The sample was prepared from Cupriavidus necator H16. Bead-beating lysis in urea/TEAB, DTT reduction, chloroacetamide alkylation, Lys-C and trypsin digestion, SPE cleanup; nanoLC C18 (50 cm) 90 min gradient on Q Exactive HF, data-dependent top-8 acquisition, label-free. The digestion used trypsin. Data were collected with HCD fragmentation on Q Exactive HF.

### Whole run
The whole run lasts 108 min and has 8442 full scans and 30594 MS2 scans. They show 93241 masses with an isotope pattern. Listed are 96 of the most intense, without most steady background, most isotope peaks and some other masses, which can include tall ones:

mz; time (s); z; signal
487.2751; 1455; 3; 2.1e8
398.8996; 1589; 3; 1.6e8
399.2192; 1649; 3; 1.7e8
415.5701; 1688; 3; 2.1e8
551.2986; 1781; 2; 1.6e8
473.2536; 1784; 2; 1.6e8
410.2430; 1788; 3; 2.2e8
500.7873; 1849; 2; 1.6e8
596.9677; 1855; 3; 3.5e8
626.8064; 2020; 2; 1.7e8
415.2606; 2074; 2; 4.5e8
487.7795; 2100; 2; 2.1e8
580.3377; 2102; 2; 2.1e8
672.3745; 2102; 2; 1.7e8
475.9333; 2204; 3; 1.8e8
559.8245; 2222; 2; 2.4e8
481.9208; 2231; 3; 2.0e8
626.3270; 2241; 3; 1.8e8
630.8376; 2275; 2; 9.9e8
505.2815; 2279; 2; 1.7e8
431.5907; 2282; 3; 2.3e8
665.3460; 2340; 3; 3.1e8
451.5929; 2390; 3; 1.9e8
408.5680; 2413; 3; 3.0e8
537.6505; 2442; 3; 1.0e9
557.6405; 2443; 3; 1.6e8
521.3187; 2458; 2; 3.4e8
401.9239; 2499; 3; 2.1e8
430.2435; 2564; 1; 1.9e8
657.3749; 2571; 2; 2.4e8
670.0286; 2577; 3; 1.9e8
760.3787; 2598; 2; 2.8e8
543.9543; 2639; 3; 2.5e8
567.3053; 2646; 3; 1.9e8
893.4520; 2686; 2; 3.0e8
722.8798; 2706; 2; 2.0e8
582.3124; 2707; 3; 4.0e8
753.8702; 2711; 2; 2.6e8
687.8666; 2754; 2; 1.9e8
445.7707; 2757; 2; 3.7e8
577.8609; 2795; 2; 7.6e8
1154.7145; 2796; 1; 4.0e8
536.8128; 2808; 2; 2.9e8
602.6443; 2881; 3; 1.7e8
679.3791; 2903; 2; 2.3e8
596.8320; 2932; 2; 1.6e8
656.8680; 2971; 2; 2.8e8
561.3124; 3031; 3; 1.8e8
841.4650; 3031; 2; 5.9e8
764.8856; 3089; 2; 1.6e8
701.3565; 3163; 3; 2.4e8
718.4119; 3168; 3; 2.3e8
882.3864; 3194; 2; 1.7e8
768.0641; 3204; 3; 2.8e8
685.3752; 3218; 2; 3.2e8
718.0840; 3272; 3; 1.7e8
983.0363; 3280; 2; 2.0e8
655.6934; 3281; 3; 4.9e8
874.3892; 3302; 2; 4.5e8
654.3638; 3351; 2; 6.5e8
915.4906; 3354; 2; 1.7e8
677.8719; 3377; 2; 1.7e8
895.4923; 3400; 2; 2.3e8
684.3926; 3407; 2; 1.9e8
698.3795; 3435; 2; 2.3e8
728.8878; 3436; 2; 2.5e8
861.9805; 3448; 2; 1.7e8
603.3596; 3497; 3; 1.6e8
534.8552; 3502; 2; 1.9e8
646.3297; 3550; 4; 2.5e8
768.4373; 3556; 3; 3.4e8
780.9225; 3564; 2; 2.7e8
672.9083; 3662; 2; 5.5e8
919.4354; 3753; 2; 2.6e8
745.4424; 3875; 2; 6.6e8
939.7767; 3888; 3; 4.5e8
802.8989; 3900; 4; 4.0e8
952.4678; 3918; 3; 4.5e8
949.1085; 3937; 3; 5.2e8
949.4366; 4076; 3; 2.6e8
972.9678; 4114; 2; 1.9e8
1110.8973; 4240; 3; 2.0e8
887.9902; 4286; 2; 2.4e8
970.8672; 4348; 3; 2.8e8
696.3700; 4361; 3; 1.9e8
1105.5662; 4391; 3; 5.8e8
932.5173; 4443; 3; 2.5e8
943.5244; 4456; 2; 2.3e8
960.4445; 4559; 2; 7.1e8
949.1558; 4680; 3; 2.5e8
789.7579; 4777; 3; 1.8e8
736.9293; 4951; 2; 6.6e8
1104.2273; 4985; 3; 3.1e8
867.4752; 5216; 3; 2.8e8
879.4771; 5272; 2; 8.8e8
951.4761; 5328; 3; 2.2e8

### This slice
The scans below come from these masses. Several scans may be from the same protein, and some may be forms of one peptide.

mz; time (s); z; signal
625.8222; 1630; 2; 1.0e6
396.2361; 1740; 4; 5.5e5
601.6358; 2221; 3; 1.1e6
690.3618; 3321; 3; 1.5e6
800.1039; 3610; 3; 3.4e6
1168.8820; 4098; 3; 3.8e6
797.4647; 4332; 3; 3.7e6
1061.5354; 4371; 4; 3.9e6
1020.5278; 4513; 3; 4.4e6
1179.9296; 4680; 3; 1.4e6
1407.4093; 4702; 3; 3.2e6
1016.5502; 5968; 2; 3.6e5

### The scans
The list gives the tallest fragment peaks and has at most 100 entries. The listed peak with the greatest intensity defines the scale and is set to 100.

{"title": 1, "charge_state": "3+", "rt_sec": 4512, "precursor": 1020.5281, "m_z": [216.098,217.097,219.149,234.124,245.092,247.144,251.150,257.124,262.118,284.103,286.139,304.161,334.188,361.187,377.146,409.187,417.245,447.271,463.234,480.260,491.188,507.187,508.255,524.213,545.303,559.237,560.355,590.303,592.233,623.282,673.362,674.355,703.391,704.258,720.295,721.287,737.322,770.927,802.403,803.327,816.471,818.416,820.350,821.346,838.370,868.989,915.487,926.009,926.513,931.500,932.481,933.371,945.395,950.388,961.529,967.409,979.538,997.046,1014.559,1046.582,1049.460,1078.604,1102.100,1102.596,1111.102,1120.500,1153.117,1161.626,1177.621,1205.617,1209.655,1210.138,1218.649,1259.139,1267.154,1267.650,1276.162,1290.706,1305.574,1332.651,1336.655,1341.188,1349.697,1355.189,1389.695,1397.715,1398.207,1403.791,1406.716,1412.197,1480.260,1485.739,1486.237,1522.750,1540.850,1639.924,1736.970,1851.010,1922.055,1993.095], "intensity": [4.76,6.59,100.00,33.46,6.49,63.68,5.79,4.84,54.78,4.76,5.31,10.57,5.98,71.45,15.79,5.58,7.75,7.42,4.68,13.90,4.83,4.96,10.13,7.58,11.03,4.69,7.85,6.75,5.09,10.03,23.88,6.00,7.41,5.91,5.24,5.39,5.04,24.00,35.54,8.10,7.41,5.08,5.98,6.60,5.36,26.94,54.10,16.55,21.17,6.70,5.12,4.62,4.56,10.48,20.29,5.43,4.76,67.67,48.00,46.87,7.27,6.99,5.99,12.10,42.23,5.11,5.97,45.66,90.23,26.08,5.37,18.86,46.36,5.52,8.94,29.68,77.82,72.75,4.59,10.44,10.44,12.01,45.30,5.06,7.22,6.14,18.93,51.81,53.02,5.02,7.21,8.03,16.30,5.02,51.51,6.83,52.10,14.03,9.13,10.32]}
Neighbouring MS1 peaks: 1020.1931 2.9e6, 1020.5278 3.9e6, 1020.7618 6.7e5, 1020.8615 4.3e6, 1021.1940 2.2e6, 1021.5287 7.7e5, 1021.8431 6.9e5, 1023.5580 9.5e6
Possible sequences: {"VFNFDNTEVAANPVHLLYVLEQQIER at M+1": 0.99}
From: Serine protein kinase (prkA, Q0K3C7)
Matched peaks: 304.161 -> y2 +ER | 417.245 -> y3 +I | 545.303 -> y4 +Q | 673.362 -> y5 +Q | 802.403 -> y6 +E | 915.487 -> y7 +L | 1014.559 -> y8 +V | 1177.621 -> y9 +Y | 1290.706 -> y10 +L | 1403.791 -> y11 +L | 1540.850 -> y12 +H | 770.927 -> y12^2 | 1639.924 -> y13 +V | 1736.970 -> y14 +P | 868.989 -> y14^2 | 1851.010 -> y15 +N | 926.009 -> y15^2 | 1922.055 -> y16 +A | 961.529 -> y16^2 | 1993.095 -> y17 +A | 997.046 -> y17^2 | 1046.582 -> y18^2 +V | 1111.102 -> y19^2 +E | 1161.626 -> y20^2 +T | 1218.649 -> y21^2 +N | 1276.162 -> y22^2 +D | 1349.697 -> y23^2 +F | 1406.716 -> y24^2 +N | 1480.260 -> y25^2 +F | 247.144 -> b2 +VF | 361.187 -> b3 +N | 508.255 -> b4 +F | 623.282 -> b5 +D | 737.322 -> b6 +N | 838.370 -> b7 +T | 967.409 -> b8 +E | 1102.100 -> y19-H2O^2 | 1102.596 -> y19-NH3^2 | 1153.117 -> y20-NH3^2 | 1210.138 -> y21-NH3^2 | 1267.154 -> y22-H2O^2 | 1267.650 -> y22-NH3^2 | 1341.188 -> y23-NH3^2 | 1397.715 -> y24-H2O^2 | 1398.207 -> y24-NH3^2 | 720.295 -> b6-NH3 | 821.346 -> b7-NH3 | 950.388 -> b8-NH3 | 1049.460 -> b9-NH3 | 1120.500 -> b10-NH3 | 1305.574 -> b12-NH3 | 932.481 -> b17-H2O^2 | 219.149 -> a2 | 480.260 -> a4 | 216.098 -> NT internal | 234.124 -> FN-CO internal | 251.150 -> HL internal | 257.124 -> QQ internal | 262.118 -> FN internal | 334.188 -> PVH internal | 377.146 -> NFD internal | 409.187 -> FNF internal | 447.271 -> PVHL internal | 491.188 -> NFDN internal | 524.213 -> FNFD internal | 560.355 -> PVHLL internal | 926.513 -> y15^2 isotope

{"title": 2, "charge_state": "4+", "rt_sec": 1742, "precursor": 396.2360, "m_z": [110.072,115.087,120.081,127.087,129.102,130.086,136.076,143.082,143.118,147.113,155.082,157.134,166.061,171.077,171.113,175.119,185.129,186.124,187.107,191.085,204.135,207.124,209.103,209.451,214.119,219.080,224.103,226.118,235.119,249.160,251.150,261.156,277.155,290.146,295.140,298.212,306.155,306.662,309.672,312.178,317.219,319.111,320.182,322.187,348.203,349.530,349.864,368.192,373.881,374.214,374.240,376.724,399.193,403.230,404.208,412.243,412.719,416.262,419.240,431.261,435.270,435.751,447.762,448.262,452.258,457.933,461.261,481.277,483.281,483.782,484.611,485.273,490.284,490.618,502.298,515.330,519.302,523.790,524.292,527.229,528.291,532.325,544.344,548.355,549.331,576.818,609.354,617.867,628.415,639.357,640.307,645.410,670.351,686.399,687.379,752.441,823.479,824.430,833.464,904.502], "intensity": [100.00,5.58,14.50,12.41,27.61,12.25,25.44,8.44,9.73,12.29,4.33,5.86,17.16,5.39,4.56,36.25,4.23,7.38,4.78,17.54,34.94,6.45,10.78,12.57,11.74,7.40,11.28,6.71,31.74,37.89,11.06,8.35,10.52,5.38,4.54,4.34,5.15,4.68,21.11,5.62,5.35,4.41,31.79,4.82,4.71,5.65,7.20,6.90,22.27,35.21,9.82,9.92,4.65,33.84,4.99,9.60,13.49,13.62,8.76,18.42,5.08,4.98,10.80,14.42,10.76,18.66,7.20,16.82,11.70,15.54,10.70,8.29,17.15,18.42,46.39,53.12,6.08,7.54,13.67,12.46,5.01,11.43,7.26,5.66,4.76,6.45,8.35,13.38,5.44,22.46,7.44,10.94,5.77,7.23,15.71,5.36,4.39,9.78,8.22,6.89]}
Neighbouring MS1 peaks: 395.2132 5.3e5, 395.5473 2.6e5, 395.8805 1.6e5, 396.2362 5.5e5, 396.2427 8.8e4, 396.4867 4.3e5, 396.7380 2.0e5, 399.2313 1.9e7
Possible sequences: {"LPHALLIHGQQGIGK": 0.99}
From: DNA polymerase III delta prime subunit (holB, Q0KBB9)
Matched peaks: 147.113 -> y1 +K | 204.135 -> y2 +G | 317.219 -> y3 +I | 374.240 -> y4 +G | 502.298 -> y5 +Q | 687.379 -> y7 +GQ | 824.430 -> y8 +H | 412.719 -> y8^2 | 617.867 -> y12^2 | 412.243 -> y12^3 | 686.399 -> y13^2 +H | 457.933 -> y13^3 | 490.284 -> y14^3 +P | 348.203 -> b3 +LPH | 419.240 -> b4 +A | 532.325 -> b5 +L | 645.410 -> b6 +L | 129.102 -> y1-H2O | 130.086 -> y1-NH3 | 186.124 -> y2-H2O | 187.107 -> y2-NH3 | 485.273 -> y5-NH3 | 670.351 -> y7-NH3 | 404.208 -> y8-NH3^2 | 609.354 -> y12-NH3^2 | 298.212 -> ALL internal | 306.155 -> PHA internal | 322.187 -> HAL internal | 435.270 -> HALL internal | 110.072 -> immonium H | 490.618 -> y14^3 isotope
Another precursor seems to contribute: M(ox)AAAALHVLDR, 3+, precursor 395.21. Ions: 175.119 -> y1 | 219.080 -> b2 | 290.146 -> y2 | 403.230 -> y3 | 639.357 -> y5 | 752.441 -> y6 | 823.479 -> y7

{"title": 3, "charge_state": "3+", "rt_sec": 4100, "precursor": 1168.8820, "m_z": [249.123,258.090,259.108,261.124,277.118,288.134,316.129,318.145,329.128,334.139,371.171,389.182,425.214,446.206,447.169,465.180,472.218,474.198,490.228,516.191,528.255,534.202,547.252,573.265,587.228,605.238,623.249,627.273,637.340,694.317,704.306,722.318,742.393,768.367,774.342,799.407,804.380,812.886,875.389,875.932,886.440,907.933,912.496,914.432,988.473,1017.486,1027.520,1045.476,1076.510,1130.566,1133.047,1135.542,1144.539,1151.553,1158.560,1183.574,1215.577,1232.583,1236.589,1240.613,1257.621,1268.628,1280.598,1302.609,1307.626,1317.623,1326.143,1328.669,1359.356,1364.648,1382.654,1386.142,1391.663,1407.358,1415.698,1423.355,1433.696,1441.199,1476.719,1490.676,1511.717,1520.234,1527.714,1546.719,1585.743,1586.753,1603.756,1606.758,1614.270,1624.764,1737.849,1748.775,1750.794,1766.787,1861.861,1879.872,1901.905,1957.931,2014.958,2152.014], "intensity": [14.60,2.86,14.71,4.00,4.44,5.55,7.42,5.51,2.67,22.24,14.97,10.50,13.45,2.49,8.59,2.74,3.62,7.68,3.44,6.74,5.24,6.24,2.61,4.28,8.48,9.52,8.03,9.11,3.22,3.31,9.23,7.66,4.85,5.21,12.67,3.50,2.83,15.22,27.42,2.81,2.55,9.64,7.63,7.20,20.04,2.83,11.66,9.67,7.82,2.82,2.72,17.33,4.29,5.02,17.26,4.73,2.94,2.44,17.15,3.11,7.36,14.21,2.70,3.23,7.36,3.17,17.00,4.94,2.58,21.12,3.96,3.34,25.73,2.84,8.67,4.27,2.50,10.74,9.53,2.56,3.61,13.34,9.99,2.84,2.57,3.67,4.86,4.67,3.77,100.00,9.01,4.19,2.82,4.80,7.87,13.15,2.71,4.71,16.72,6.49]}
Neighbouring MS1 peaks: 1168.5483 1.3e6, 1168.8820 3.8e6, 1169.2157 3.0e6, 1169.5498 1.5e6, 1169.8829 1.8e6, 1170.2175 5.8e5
Possible sequences: not identified

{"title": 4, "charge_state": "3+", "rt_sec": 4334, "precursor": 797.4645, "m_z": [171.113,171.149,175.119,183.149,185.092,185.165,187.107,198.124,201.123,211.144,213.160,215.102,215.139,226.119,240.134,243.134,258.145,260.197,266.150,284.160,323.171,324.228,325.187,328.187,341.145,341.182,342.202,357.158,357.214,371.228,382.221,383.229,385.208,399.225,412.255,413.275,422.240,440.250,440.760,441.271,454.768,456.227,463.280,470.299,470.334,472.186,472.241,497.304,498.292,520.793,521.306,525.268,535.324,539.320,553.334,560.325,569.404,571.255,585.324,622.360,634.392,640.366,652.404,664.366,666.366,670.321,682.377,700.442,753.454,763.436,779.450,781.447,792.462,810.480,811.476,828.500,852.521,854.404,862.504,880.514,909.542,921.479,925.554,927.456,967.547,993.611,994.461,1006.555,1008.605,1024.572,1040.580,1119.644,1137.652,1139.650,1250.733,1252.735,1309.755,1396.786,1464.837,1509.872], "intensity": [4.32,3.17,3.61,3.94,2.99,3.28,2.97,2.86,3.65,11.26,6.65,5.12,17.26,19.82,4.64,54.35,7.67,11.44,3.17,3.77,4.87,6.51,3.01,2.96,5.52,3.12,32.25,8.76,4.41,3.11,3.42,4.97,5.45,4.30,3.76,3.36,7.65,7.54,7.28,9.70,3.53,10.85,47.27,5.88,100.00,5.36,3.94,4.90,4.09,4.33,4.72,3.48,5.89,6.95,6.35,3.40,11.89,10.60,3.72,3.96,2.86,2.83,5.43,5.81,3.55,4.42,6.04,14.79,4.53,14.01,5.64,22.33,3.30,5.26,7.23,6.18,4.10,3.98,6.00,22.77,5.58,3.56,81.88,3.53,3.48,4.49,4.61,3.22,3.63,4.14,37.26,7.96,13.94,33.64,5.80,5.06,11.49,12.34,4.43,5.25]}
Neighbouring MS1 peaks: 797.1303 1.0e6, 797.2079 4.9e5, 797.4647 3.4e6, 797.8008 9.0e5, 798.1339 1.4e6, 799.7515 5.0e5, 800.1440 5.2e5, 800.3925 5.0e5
Possible sequences: {"IEVVGPSVVLSGIVDPQMVPLIK at M+1": 0.99}
From: Flp pilus assembly protein secretin CpaC (cpaC3, Q0KCZ6)
Matched peaks: 260.197 -> y2 +IK | 470.334 -> y4 +PL | 569.404 -> y5 +V | 700.442 -> y6 +M | 828.500 -> y7 +Q | 925.554 -> y8 +P | 463.280 -> y8^2 | 1040.580 -> y9 +D | 520.793 -> y9^2 | 1139.650 -> y10 +V | 1252.735 -> y11 +I | 1309.755 -> y12 +G | 1396.786 -> y13 +S | 1509.872 -> y14 +L | 243.134 -> b2 +IE | 342.202 -> b3 +V | 441.271 -> b4 +V | 498.292 -> b5 +G | 682.377 -> b7 +PS | 781.447 -> b8 +V | 880.514 -> b9 +V | 1137.652 -> b12 +LSG | 1250.733 -> b13 +I | 1464.837 -> b15 +VD | 811.476 -> y7-NH3 | 454.768 -> y8-NH3^2 | 664.366 -> b7-H2O | 763.436 -> b8-H2O | 862.504 -> b9-H2O | 1119.644 -> b12-H2O | 215.139 -> a2 | 413.275 -> a4 | 470.299 -> a5 | 753.454 -> a8 | 852.521 -> a9 | 171.113 -> GI internal | 183.149 -> PL-CO internal | 185.092 -> PS internal | 185.165 -> VL-CO internal | 187.107 -> SV internal | 198.124 -> PQ-CO internal | 201.123 -> LS internal | 211.144 -> PL internal | 213.160 -> VL internal | 215.102 -> VD internal | 226.119 -> PQ internal | 240.134 -> LSG-H2O internal | 258.145 -> LSG internal | 266.150 -> PSV-H2O internal | 284.160 -> PSV internal | 324.228 -> PLI internal | 328.187 -> EVV internal | 341.145 -> DPQ internal | 341.182 -> VGPS internal | 357.158 -> PQM internal | 357.214 -> VLSG internal | 371.228 -> LSGI internal | 383.229 -> PSVV internal | 385.208 -> EVVG internal | 456.227 -> PQMV internal | 472.186 -> DPQM internal | 666.366 -> PQMVPL internal

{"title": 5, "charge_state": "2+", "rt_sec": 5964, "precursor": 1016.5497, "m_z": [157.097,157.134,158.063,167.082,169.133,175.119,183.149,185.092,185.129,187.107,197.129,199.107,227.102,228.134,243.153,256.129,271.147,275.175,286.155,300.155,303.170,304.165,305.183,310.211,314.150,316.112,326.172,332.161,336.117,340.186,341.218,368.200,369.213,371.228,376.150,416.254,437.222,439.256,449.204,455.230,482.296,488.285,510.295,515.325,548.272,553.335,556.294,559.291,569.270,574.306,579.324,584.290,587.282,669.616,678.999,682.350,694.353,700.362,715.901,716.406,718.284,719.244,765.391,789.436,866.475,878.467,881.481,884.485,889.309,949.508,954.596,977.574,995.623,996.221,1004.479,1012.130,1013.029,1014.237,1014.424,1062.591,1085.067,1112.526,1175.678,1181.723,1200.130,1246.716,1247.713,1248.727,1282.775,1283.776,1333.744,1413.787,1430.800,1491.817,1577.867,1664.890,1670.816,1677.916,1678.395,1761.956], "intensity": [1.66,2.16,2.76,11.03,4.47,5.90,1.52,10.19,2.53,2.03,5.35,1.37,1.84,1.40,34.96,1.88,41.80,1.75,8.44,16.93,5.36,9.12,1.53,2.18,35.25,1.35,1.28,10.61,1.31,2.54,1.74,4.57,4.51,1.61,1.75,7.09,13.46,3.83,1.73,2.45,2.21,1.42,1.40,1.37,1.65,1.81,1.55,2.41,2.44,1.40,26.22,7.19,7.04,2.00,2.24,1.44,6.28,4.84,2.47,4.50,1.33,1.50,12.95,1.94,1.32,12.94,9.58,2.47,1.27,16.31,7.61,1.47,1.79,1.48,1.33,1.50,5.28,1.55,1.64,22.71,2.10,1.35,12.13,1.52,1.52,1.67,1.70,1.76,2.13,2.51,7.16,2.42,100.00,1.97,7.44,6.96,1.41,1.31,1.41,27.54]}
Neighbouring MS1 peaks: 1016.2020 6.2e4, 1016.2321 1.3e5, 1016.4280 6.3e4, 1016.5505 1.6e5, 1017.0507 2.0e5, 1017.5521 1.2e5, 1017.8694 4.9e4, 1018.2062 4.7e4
Possible sequences: no reliable match

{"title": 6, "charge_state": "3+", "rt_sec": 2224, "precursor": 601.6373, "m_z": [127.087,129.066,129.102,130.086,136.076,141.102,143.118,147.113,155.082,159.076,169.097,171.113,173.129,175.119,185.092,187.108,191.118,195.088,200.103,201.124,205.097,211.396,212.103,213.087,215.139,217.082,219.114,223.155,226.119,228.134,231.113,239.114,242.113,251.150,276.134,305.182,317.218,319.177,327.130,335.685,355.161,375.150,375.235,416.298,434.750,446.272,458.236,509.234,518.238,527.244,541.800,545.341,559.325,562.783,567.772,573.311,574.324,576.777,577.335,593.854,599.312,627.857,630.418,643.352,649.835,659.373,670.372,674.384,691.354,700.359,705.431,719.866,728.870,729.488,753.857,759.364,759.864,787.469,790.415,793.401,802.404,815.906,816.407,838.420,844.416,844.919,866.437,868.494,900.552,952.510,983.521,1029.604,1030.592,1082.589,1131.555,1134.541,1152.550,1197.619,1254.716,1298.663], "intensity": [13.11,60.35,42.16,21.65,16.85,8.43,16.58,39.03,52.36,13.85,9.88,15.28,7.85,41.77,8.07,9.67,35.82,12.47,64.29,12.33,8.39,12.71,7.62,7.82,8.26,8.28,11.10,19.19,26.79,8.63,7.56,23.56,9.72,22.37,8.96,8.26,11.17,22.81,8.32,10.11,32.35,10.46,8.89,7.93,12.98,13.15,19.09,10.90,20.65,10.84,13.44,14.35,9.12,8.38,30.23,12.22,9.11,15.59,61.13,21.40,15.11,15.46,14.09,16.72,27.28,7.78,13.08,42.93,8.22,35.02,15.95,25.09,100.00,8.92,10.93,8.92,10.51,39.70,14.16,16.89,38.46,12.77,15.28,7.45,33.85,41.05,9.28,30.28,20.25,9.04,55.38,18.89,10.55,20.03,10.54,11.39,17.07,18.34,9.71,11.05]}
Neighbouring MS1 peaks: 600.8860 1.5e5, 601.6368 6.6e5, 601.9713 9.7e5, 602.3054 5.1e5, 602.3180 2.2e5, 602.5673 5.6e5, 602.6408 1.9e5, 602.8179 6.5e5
Possible sequences: {"AGAFGTTDVDYKPYGIK": 0.99}
From: Flp pilus assembly protein secretin CpaC (cpaC3, Q0KCZ6)
Matched peaks: 147.113 -> y1 +K | 317.218 -> y3 +GI | 577.335 -> y5 +PY | 705.431 -> y6 +K | 868.494 -> y7 +Y | 434.750 -> y7^2 | 983.521 -> y8 +D | 1082.589 -> y9 +V | 541.800 -> y9^2 | 1197.619 -> y10 +D | 599.312 -> y10^2 | 1298.663 -> y11 +T | 649.835 -> y11^2 | 700.359 -> y12^2 +T | 728.870 -> y13^2 +G | 802.404 -> y14^2 +F | 866.437 -> y16^2 +GA | 129.066 -> b2 +AG | 200.103 -> b3 +A | 129.102 -> y1-H2O | 130.086 -> y1-NH3 | 691.354 -> y12-H2O^2 | 719.866 -> y13-H2O^2 | 793.401 -> y14-H2O^2 | 276.134 -> GAF internal | 375.150 -> GTTD internal | 136.076 -> immonium Y

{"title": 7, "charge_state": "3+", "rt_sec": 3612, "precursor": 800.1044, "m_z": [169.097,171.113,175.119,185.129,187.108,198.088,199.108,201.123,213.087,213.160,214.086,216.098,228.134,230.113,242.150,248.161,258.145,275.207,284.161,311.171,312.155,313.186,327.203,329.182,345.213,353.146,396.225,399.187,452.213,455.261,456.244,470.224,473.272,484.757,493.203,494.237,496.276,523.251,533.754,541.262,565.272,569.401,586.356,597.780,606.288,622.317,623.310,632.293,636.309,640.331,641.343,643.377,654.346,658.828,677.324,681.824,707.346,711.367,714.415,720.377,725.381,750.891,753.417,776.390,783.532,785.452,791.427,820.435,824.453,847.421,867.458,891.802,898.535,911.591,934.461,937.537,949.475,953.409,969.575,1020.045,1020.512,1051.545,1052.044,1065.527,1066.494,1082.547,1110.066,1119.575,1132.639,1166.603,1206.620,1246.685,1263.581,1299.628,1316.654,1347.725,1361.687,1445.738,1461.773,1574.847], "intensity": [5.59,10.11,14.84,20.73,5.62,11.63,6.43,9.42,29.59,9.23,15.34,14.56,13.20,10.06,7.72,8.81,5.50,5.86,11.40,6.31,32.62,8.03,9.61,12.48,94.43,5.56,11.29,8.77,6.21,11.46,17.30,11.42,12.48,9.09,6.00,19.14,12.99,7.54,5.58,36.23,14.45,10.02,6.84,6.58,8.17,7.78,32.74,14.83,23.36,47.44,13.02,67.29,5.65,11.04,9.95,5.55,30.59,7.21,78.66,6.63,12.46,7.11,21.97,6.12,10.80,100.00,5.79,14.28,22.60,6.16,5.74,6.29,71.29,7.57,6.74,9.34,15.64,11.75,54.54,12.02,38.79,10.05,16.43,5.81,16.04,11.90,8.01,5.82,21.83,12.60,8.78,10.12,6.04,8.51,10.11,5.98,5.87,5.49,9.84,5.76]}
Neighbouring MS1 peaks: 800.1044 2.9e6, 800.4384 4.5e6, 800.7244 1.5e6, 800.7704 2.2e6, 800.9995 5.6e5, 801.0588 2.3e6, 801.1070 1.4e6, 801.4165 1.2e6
Possible sequences: {"ALPDVSAAVINTNYALAAGLQPTK": 0.99}
From: Lipoprotein (E6A55_10890, A0AAE5ZF06)
Matched peaks: 248.161 -> y2 +TK | 345.213 -> y3 +P | 473.272 -> y4 +Q | 586.356 -> y5 +L | 643.377 -> y6 +G | 714.415 -> y7 +A | 785.452 -> y8 +A | 898.535 -> y9 +L | 969.575 -> y10 +A | 1132.639 -> y11 +Y | 1246.685 -> y12 +N | 1347.725 -> y13 +T | 1461.773 -> y14 +N | 1574.847 -> y15 +I | 185.129 -> b2 +AL | 496.276 -> b5 +PDV | 654.346 -> b7 +SA | 725.381 -> b8 +A | 824.453 -> b9 +V | 937.537 -> b10 +I | 327.203 -> y3-H2O | 455.261 -> y4-H2O | 456.244 -> y4-NH3 | 228.134 -> y4-H2O^2 | 313.186 -> y6-H2O^2 | 169.097 -> VS-H2O internal | 171.113 -> AV internal | 187.108 -> VS internal | 198.088 -> NT-H2O internal | 199.108 -> PT internal | 213.087 -> PD internal | 213.160 -> VI internal | 216.098 -> NT internal | 230.113 -> SAA internal | 242.150 -> LQ internal | 258.145 -> VSA internal | 311.171 -> INT-H2O internal | 312.155 -> PDV internal | 329.182 -> INT internal | 396.225 -> GLQP internal | 399.187 -> PDVS internal | 470.224 -> PDVSA internal | 493.203 -> NTNY internal | 541.262 -> PDVSAA internal
Another precursor seems to contribute: GVDAHGFDPGLQSVAELAAAGFDR, 3+, precursor 800.72. Ions: 175.119 -> y1 | 494.237 -> y4 | 565.272 -> y5 | 636.309 -> y6 | 707.346 -> y7 | 820.435 -> y8 | 949.475 -> y9 | 953.409 -> b10 | 1020.512 -> y10 | 1066.494 -> b11 | 1119.575 -> y11

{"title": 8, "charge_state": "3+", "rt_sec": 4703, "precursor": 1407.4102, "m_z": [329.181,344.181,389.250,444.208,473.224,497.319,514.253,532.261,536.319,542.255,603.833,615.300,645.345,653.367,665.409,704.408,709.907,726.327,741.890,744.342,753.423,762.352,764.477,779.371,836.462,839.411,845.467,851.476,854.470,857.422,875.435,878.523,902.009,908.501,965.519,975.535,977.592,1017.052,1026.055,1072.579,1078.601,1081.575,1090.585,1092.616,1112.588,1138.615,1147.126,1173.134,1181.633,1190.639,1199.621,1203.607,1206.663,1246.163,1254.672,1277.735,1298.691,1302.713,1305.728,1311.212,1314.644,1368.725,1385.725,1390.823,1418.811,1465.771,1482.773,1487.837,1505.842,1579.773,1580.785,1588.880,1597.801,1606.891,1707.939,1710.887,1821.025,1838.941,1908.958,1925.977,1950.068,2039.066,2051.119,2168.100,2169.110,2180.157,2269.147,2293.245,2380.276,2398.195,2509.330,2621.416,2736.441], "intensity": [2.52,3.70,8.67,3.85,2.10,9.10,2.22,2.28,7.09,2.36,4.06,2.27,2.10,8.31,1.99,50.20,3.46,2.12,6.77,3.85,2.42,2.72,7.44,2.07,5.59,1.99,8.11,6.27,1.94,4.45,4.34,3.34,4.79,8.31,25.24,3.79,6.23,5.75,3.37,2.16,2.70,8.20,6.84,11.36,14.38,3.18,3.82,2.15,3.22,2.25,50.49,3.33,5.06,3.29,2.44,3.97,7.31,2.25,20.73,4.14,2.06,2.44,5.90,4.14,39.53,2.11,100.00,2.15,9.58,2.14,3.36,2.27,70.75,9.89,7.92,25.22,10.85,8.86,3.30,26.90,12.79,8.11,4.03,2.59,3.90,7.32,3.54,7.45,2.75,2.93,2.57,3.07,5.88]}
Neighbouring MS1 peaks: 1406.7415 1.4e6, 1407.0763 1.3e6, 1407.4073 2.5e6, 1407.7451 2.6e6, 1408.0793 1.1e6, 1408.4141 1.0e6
Possible sequences: {"LNIRPAVNVDNVISTTLETEISQIDPSVSFGGFPAFLTR at M+2": 0.99}
From: Flp pilus assembly protein secretin CpaC (cpaC3, Q0KCZ6)
Matched peaks: 389.250 -> y3 +LTR | 536.319 -> y4 +F | 704.408 -> y6 +PA | 851.476 -> y7 +F | 908.501 -> y8 +G | 965.519 -> y9 +G | 1112.588 -> y10 +F | 1199.621 -> y11 +S | 1298.691 -> y12 +V | 1385.725 -> y13 +S | 1482.773 -> y14 +P | 741.890 -> y14^2 | 1597.801 -> y15 +D | 1710.887 -> y16 +I | 1838.941 -> y17 +Q | 1925.977 -> y18 +S | 2039.066 -> y19 +I | 2168.100 -> y20 +E | 2269.147 -> y21 +T | 2398.195 -> y22 +E | 497.319 -> b4 | 665.409 -> b6 +PA | 764.477 -> b7 +V | 878.523 -> b8 +N | 977.592 -> b9 +V | 1092.616 -> b10 +D | 1206.663 -> b11 +N | 603.833 -> b11^2 | 1305.728 -> b12 +V | 653.367 -> b12^2 | 1418.811 -> b13 +I | 709.907 -> b13^2 | 1505.842 -> b14 +S | 753.423 -> b14^2 | 1606.891 -> b15 +T | 1707.939 -> b16 +T | 854.470 -> b16^2 | 1821.025 -> b17 +L | 1950.068 -> b18 +E | 975.535 -> b18^2 | 2051.119 -> b19 +T | 1026.055 -> b19^2 | 2180.157 -> b20 +E | 1090.585 -> b20^2 | 2293.245 -> b21 +I | 1147.126 -> b21^2 | 2380.276 -> b22 +S | 1190.639 -> b22^2 | 1254.672 -> b23^2 +Q | 2621.416 -> b24 +I | 1311.212 -> b24^2 | 2736.441 -> b25 +D | 1368.725 -> b25^2 | 1580.785 -> y15-NH3 | 1908.958 -> y18-NH3 | 1487.837 -> b14-H2O | 1588.880 -> b15-H2O | 845.467 -> b16-H2O^2 | 902.009 -> b17-H2O^2 | 1017.052 -> b19-H2O^2 | 1081.575 -> b20-H2O^2 | 1138.615 -> b21-NH3^2 | 1246.163 -> b23-NH3^2 | 1277.735 -> a12 | 1390.823 -> a13 | 329.181 -> ISQ internal | 344.181 -> TLE internal | 444.208 -> SQID internal | 473.224 -> LETE internal | 2169.110 -> y20 isotope

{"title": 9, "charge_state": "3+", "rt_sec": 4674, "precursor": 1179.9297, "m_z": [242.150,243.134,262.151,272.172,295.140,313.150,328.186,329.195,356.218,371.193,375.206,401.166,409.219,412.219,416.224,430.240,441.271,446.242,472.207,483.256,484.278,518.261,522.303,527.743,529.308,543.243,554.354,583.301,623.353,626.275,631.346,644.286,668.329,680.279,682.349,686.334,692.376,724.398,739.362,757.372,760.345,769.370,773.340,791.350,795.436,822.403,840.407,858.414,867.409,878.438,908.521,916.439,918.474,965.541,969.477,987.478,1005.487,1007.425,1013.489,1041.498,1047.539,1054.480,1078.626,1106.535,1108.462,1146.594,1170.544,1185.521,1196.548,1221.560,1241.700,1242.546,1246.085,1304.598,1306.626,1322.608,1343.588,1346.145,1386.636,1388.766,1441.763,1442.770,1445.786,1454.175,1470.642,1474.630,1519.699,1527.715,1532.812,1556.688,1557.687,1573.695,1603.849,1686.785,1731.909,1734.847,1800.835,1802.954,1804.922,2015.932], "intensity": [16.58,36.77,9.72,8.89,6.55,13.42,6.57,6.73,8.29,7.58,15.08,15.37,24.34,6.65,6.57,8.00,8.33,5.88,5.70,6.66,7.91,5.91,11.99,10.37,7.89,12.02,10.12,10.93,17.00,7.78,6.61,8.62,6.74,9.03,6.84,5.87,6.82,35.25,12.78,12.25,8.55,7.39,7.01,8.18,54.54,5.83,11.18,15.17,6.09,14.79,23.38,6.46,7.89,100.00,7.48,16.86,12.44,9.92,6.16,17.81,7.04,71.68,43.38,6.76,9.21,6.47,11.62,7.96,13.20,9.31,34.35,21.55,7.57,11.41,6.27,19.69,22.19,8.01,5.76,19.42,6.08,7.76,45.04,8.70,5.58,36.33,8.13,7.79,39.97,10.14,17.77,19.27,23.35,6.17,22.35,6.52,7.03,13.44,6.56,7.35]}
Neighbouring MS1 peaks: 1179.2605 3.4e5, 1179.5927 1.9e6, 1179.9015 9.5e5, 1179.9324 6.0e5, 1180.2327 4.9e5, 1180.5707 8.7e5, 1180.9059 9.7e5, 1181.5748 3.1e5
Possible sequences: {"TLPSTDAATFTDTPSQVAGAASGFYLGIATTIFSR at M+2": 0.99}
From: Flp pilus assembly protein secretin CpaC (cpaC3, Q0KCZ6)
Matched peaks: 262.151 -> y2 +SR | 409.219 -> y3 +F | 522.303 -> y4 +I | 623.353 -> y5 +T | 724.398 -> y6 +T | 795.436 -> y7 +A | 908.521 -> y8 +I | 965.541 -> y9 +G | 1078.626 -> y10 +L | 1241.700 -> y11 +Y | 1388.766 -> y12 +F | 1445.786 -> y13 +G | 1532.812 -> y14 +S | 1603.849 -> y15 +A | 1731.909 -> y17 +GA | 1802.954 -> y18 +A | 686.334 -> b7 | 757.372 -> b8 +A | 858.414 -> b9 +T | 1005.487 -> b10 +F | 1106.535 -> b11 +T | 1221.560 -> b12 +D | 1322.608 -> b13 +T | 668.329 -> b7-H2O | 739.362 -> b8-H2O | 840.407 -> b9-H2O | 987.478 -> b10-H2O | 1304.598 -> b13-H2O | 242.150 -> GIA internal | 295.140 -> PSQ-H2O internal | 313.150 -> PSQ internal | 401.166 -> PSTD internal | 412.219 -> PSQV internal | 472.207 -> PSTDA internal | 483.256 -> PSQVA internal | 543.243 -> PSTDAA internal

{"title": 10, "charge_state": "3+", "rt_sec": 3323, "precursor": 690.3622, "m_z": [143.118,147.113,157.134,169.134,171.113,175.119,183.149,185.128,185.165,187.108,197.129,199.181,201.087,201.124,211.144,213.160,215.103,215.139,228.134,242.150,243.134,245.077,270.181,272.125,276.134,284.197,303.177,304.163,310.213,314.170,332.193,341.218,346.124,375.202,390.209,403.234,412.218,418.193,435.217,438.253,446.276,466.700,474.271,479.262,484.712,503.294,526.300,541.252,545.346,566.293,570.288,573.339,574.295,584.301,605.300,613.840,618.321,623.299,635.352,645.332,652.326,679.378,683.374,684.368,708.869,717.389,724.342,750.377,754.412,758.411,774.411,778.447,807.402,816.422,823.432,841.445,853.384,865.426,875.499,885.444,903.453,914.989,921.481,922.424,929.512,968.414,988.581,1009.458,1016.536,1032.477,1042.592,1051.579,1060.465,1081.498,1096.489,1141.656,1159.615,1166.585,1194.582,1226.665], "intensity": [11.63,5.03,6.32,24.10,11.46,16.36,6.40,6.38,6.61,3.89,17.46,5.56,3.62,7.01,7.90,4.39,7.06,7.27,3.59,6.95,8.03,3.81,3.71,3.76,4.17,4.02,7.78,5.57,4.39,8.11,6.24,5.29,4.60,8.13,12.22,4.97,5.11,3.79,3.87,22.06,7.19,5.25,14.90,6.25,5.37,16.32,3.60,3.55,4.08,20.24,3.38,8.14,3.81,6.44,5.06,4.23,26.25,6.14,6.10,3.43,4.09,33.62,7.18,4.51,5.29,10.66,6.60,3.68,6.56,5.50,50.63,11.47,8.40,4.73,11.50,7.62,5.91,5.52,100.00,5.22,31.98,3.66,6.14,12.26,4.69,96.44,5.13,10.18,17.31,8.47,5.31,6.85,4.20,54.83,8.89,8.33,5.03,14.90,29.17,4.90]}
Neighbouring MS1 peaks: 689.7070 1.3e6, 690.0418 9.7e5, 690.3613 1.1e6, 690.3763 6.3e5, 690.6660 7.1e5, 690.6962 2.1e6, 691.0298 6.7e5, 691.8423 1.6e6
Possible sequences: {"RMFSTTEDLLPVISFNAK": 0.99}
From: Serine protein kinase (prkA, Q0K3C7)
Matched peaks: 147.113 -> y1 +K | 332.193 -> y3 +NA | 479.262 -> y4 +F | 566.293 -> y5 +S | 679.378 -> y6 +I | 778.447 -> y7 +V | 875.499 -> y8 +P | 438.253 -> y8^2 | 988.581 -> y9 +L | 435.217 -> b3 +RMF | 623.299 -> b5 +ST | 724.342 -> b6 +T | 853.384 -> b7 +E | 968.414 -> b8 +D | 484.712 -> b8^2 | 1081.498 -> b9 +L | 541.252 -> b9^2 | 1194.582 -> b10 +L | 201.124 -> y2-NH3 | 418.193 -> b3-NH3 | 1166.585 -> a10 | 169.134 -> PV-CO internal | 183.149 -> LP-CO internal | 185.165 -> VI-CO internal | 197.129 -> PV internal | 211.144 -> LP internal | 213.160 -> VI internal | 245.077 -> ED internal | 310.213 -> LPV internal | 346.124 -> TED internal
Another precursor seems to contribute: LAAEQAVASPLLEGVDLSGAR, 3+, precursor 689.71. Ions: 175.119 -> y1 | 185.128 -> b2 | 303.177 -> y3 | 390.209 -> y4 | 503.294 -> y5 | 584.301 -> b6 | 618.321 -> y6 | 683.374 -> b7 | 717.389 -> y7 | 754.412 -> b8 | 774.411 -> y8 | 841.445 -> b9 | 903.453 -> y9 | 1016.536 -> y10 | 1051.579 -> b11

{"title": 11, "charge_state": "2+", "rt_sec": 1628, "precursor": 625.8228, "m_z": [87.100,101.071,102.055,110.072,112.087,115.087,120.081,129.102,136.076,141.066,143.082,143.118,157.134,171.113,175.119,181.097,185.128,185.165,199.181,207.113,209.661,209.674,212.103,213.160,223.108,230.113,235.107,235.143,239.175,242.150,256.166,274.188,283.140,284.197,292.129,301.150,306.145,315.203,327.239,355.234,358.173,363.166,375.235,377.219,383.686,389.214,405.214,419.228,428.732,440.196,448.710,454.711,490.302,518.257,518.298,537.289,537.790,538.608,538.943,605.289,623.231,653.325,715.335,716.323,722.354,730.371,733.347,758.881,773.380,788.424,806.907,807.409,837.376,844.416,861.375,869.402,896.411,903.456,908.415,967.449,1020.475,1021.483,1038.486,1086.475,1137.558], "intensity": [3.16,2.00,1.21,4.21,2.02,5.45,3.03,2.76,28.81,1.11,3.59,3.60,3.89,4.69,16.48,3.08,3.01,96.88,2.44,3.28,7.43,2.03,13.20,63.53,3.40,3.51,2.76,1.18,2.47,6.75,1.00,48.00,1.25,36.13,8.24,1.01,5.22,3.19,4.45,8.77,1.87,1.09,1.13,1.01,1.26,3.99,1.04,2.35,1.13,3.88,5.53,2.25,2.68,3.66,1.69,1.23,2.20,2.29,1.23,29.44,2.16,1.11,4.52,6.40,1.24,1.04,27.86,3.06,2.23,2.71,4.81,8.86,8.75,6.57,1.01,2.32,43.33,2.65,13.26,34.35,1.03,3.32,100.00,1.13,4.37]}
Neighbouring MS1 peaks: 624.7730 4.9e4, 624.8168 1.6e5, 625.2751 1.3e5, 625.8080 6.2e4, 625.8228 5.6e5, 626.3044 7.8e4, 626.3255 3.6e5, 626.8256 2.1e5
Possible sequences: {"LVAAYQSEDVR": 0.99}
From: Lipoprotein (E6A55_10890, A0AAE5ZF06)
Matched peaks: 175.119 -> y1 +R | 274.188 -> y2 +V | 389.214 -> y3 +D | 518.257 -> y4 +E | 605.289 -> y5 +S | 733.347 -> y6 +Q | 896.411 -> y7 +Y | 448.710 -> y7^2 | 967.449 -> y8 +A | 1038.486 -> y9 +A | 1137.558 -> y10 +V | 213.160 -> b2 +LV | 284.197 -> b3 +A | 355.234 -> b4 +A | 518.298 -> b5 +Y | 715.335 -> y6-H2O | 716.323 -> y6-NH3 | 358.173 -> y6-H2O^2 | 440.196 -> y7-NH3^2 | 1020.475 -> y9-H2O | 844.416 -> b8-H2O | 185.165 -> a2 | 327.239 -> a4 | 490.302 -> a5 | 115.087 -> AA-CO internal | 143.082 -> AA internal | 143.118 -> VA-CO internal | 171.113 -> VA internal | 207.113 -> AY-CO internal | 235.107 -> AY internal | 242.150 -> VAA internal | 292.129 -> YQ internal | 306.145 -> AAY internal | 363.166 -> AYQ internal | 405.214 -> VAAY internal | 101.071 -> immonium Q | 102.055 -> immonium E | 112.087 -> immonium R-NH3 | 136.076 -> immonium Y

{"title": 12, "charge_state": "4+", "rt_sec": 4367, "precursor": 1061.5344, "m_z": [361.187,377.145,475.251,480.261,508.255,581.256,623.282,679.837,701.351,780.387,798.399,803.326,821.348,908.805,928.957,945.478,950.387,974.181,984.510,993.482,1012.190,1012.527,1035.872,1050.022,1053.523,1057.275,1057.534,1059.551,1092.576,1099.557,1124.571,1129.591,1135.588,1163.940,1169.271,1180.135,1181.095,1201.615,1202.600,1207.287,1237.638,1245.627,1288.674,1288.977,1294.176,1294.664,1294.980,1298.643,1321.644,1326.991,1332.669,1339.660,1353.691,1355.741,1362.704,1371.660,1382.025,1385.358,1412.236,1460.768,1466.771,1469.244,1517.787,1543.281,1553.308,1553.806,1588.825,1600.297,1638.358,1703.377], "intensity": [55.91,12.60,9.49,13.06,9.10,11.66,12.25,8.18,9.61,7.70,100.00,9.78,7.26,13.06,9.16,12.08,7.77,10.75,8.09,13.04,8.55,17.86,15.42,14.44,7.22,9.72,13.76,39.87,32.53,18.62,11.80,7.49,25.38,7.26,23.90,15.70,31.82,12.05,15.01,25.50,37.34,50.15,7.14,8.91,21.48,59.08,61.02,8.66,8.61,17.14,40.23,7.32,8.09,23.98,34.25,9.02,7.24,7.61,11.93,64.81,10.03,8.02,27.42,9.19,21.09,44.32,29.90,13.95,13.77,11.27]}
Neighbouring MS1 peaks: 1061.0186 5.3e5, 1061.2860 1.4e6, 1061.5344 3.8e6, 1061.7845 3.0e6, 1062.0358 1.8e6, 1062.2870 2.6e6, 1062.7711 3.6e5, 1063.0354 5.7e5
Possible sequences: {"VFNFDNTEVAANPVHLLYVLEQQIEREQFPPEQEAK at M+1": 0.95}
From: Serine protein kinase (prkA, Q0K3C7)
Matched peaks: 475.251 -> y4 | 701.351 -> y6 +PE | 798.399 -> y7 +P | 945.478 -> y8 +F | 679.837 -> y11^2 +REQ | 928.957 -> y15^2 | 993.482 -> y16^2 +E | 1050.022 -> y17^2 +L | 1099.557 -> y18^2 +V | 1181.095 -> y19^2 +Y | 1237.638 -> y20^2 +L | 1294.176 -> y21^2 +L | 1362.704 -> y22^2 +H | 908.805 -> y22^3 | 1412.236 -> y23^2 +V | 1460.768 -> y24^2 +P | 974.181 -> y24^3 | 1517.787 -> y25^2 +N | 1012.190 -> y25^3 | 1553.308 -> y26^2 +A | 1035.872 -> y26^3 | 1588.825 -> y27^2 +A | 1059.551 -> y27^3 | 1638.358 -> y28^2 +V | 1092.576 -> y28^3 | 1135.588 -> y29^3 +E | 1169.271 -> y30^3 +T | 1207.287 -> y31^3 +N | 1245.627 -> y32^3 +D | 1294.664 -> y33^3 +F | 1332.669 -> y34^3 +N | 361.187 -> b3 +VFN | 508.255 -> b4 +F | 623.282 -> b5 +D | 780.387 -> y7-H2O | 1353.691 -> y22-H2O^2 | 821.348 -> b7-NH3 | 950.387 -> b8-NH3 | 480.261 -> a4 | 377.145 -> NFD internal | 581.256 -> PPEQE internal | 1012.527 -> y25^3 isotope | 1553.806 -> y26^2 isotope

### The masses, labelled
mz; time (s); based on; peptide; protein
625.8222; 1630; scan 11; LVAAYQSEDVR; Lipoprotein (A0AAE5ZF06)
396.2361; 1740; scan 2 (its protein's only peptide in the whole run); LPHALLIHGQQGIGK; holB (rests on one peptide)
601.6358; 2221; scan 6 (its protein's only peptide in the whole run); AGAFGTTDVDYKPYGIK; cpaC3 (rests on one peptide)
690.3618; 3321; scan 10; RMFSTTEDLLPVISFNAK; prkA
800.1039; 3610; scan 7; ALPDVSAAVINTNYALAAGLQPTK; Lipoprotein (A0AAE5ZF06)
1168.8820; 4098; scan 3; no label; -
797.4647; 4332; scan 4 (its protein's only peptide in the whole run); IEVVGPSVVLSGIVDPQMVPLIK at M+1; cpaC3 (rests on one peptide)
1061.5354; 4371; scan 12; VFNFDNTEVAANPVHLLYVLEQQIEREQFPPEQEAK at M+1; prkA
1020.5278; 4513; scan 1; VFNFDNTEVAANPVHLLYVLEQQIER at M+1; prkA
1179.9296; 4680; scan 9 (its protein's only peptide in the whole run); TLPSTDAATFTDTPSQVAGAASGFYLGIATTIFSR at M+2; cpaC3 (rests on one peptide)
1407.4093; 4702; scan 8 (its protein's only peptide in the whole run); LNIRPAVNVDNVISTTLETEISQIDPSVSFGGFPAFLTR at M+2; cpaC3 (rests on one peptide)
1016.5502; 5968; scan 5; no label; -

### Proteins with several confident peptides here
- Scans 1, 10 and 12: 3 peptides of Serine protein kinase (prkA, Q0K3C7). These scans cover residues 427-462 and 583-600 of its 640 residues.
- Scans 4, 6, 8 and 9: 4 peptides of Flp pilus assembly protein secretin CpaC (cpaC3, Q0KCZ6). These scans cover residues 133-155, 224-258 and 297-352 of its 478 residues.
- Scans 7 and 11: 2 peptides of Lipoprotein (E6A55_10890, A0AAE5ZF06). These scans cover residues 191-214 and 245-255 of its 270 residues.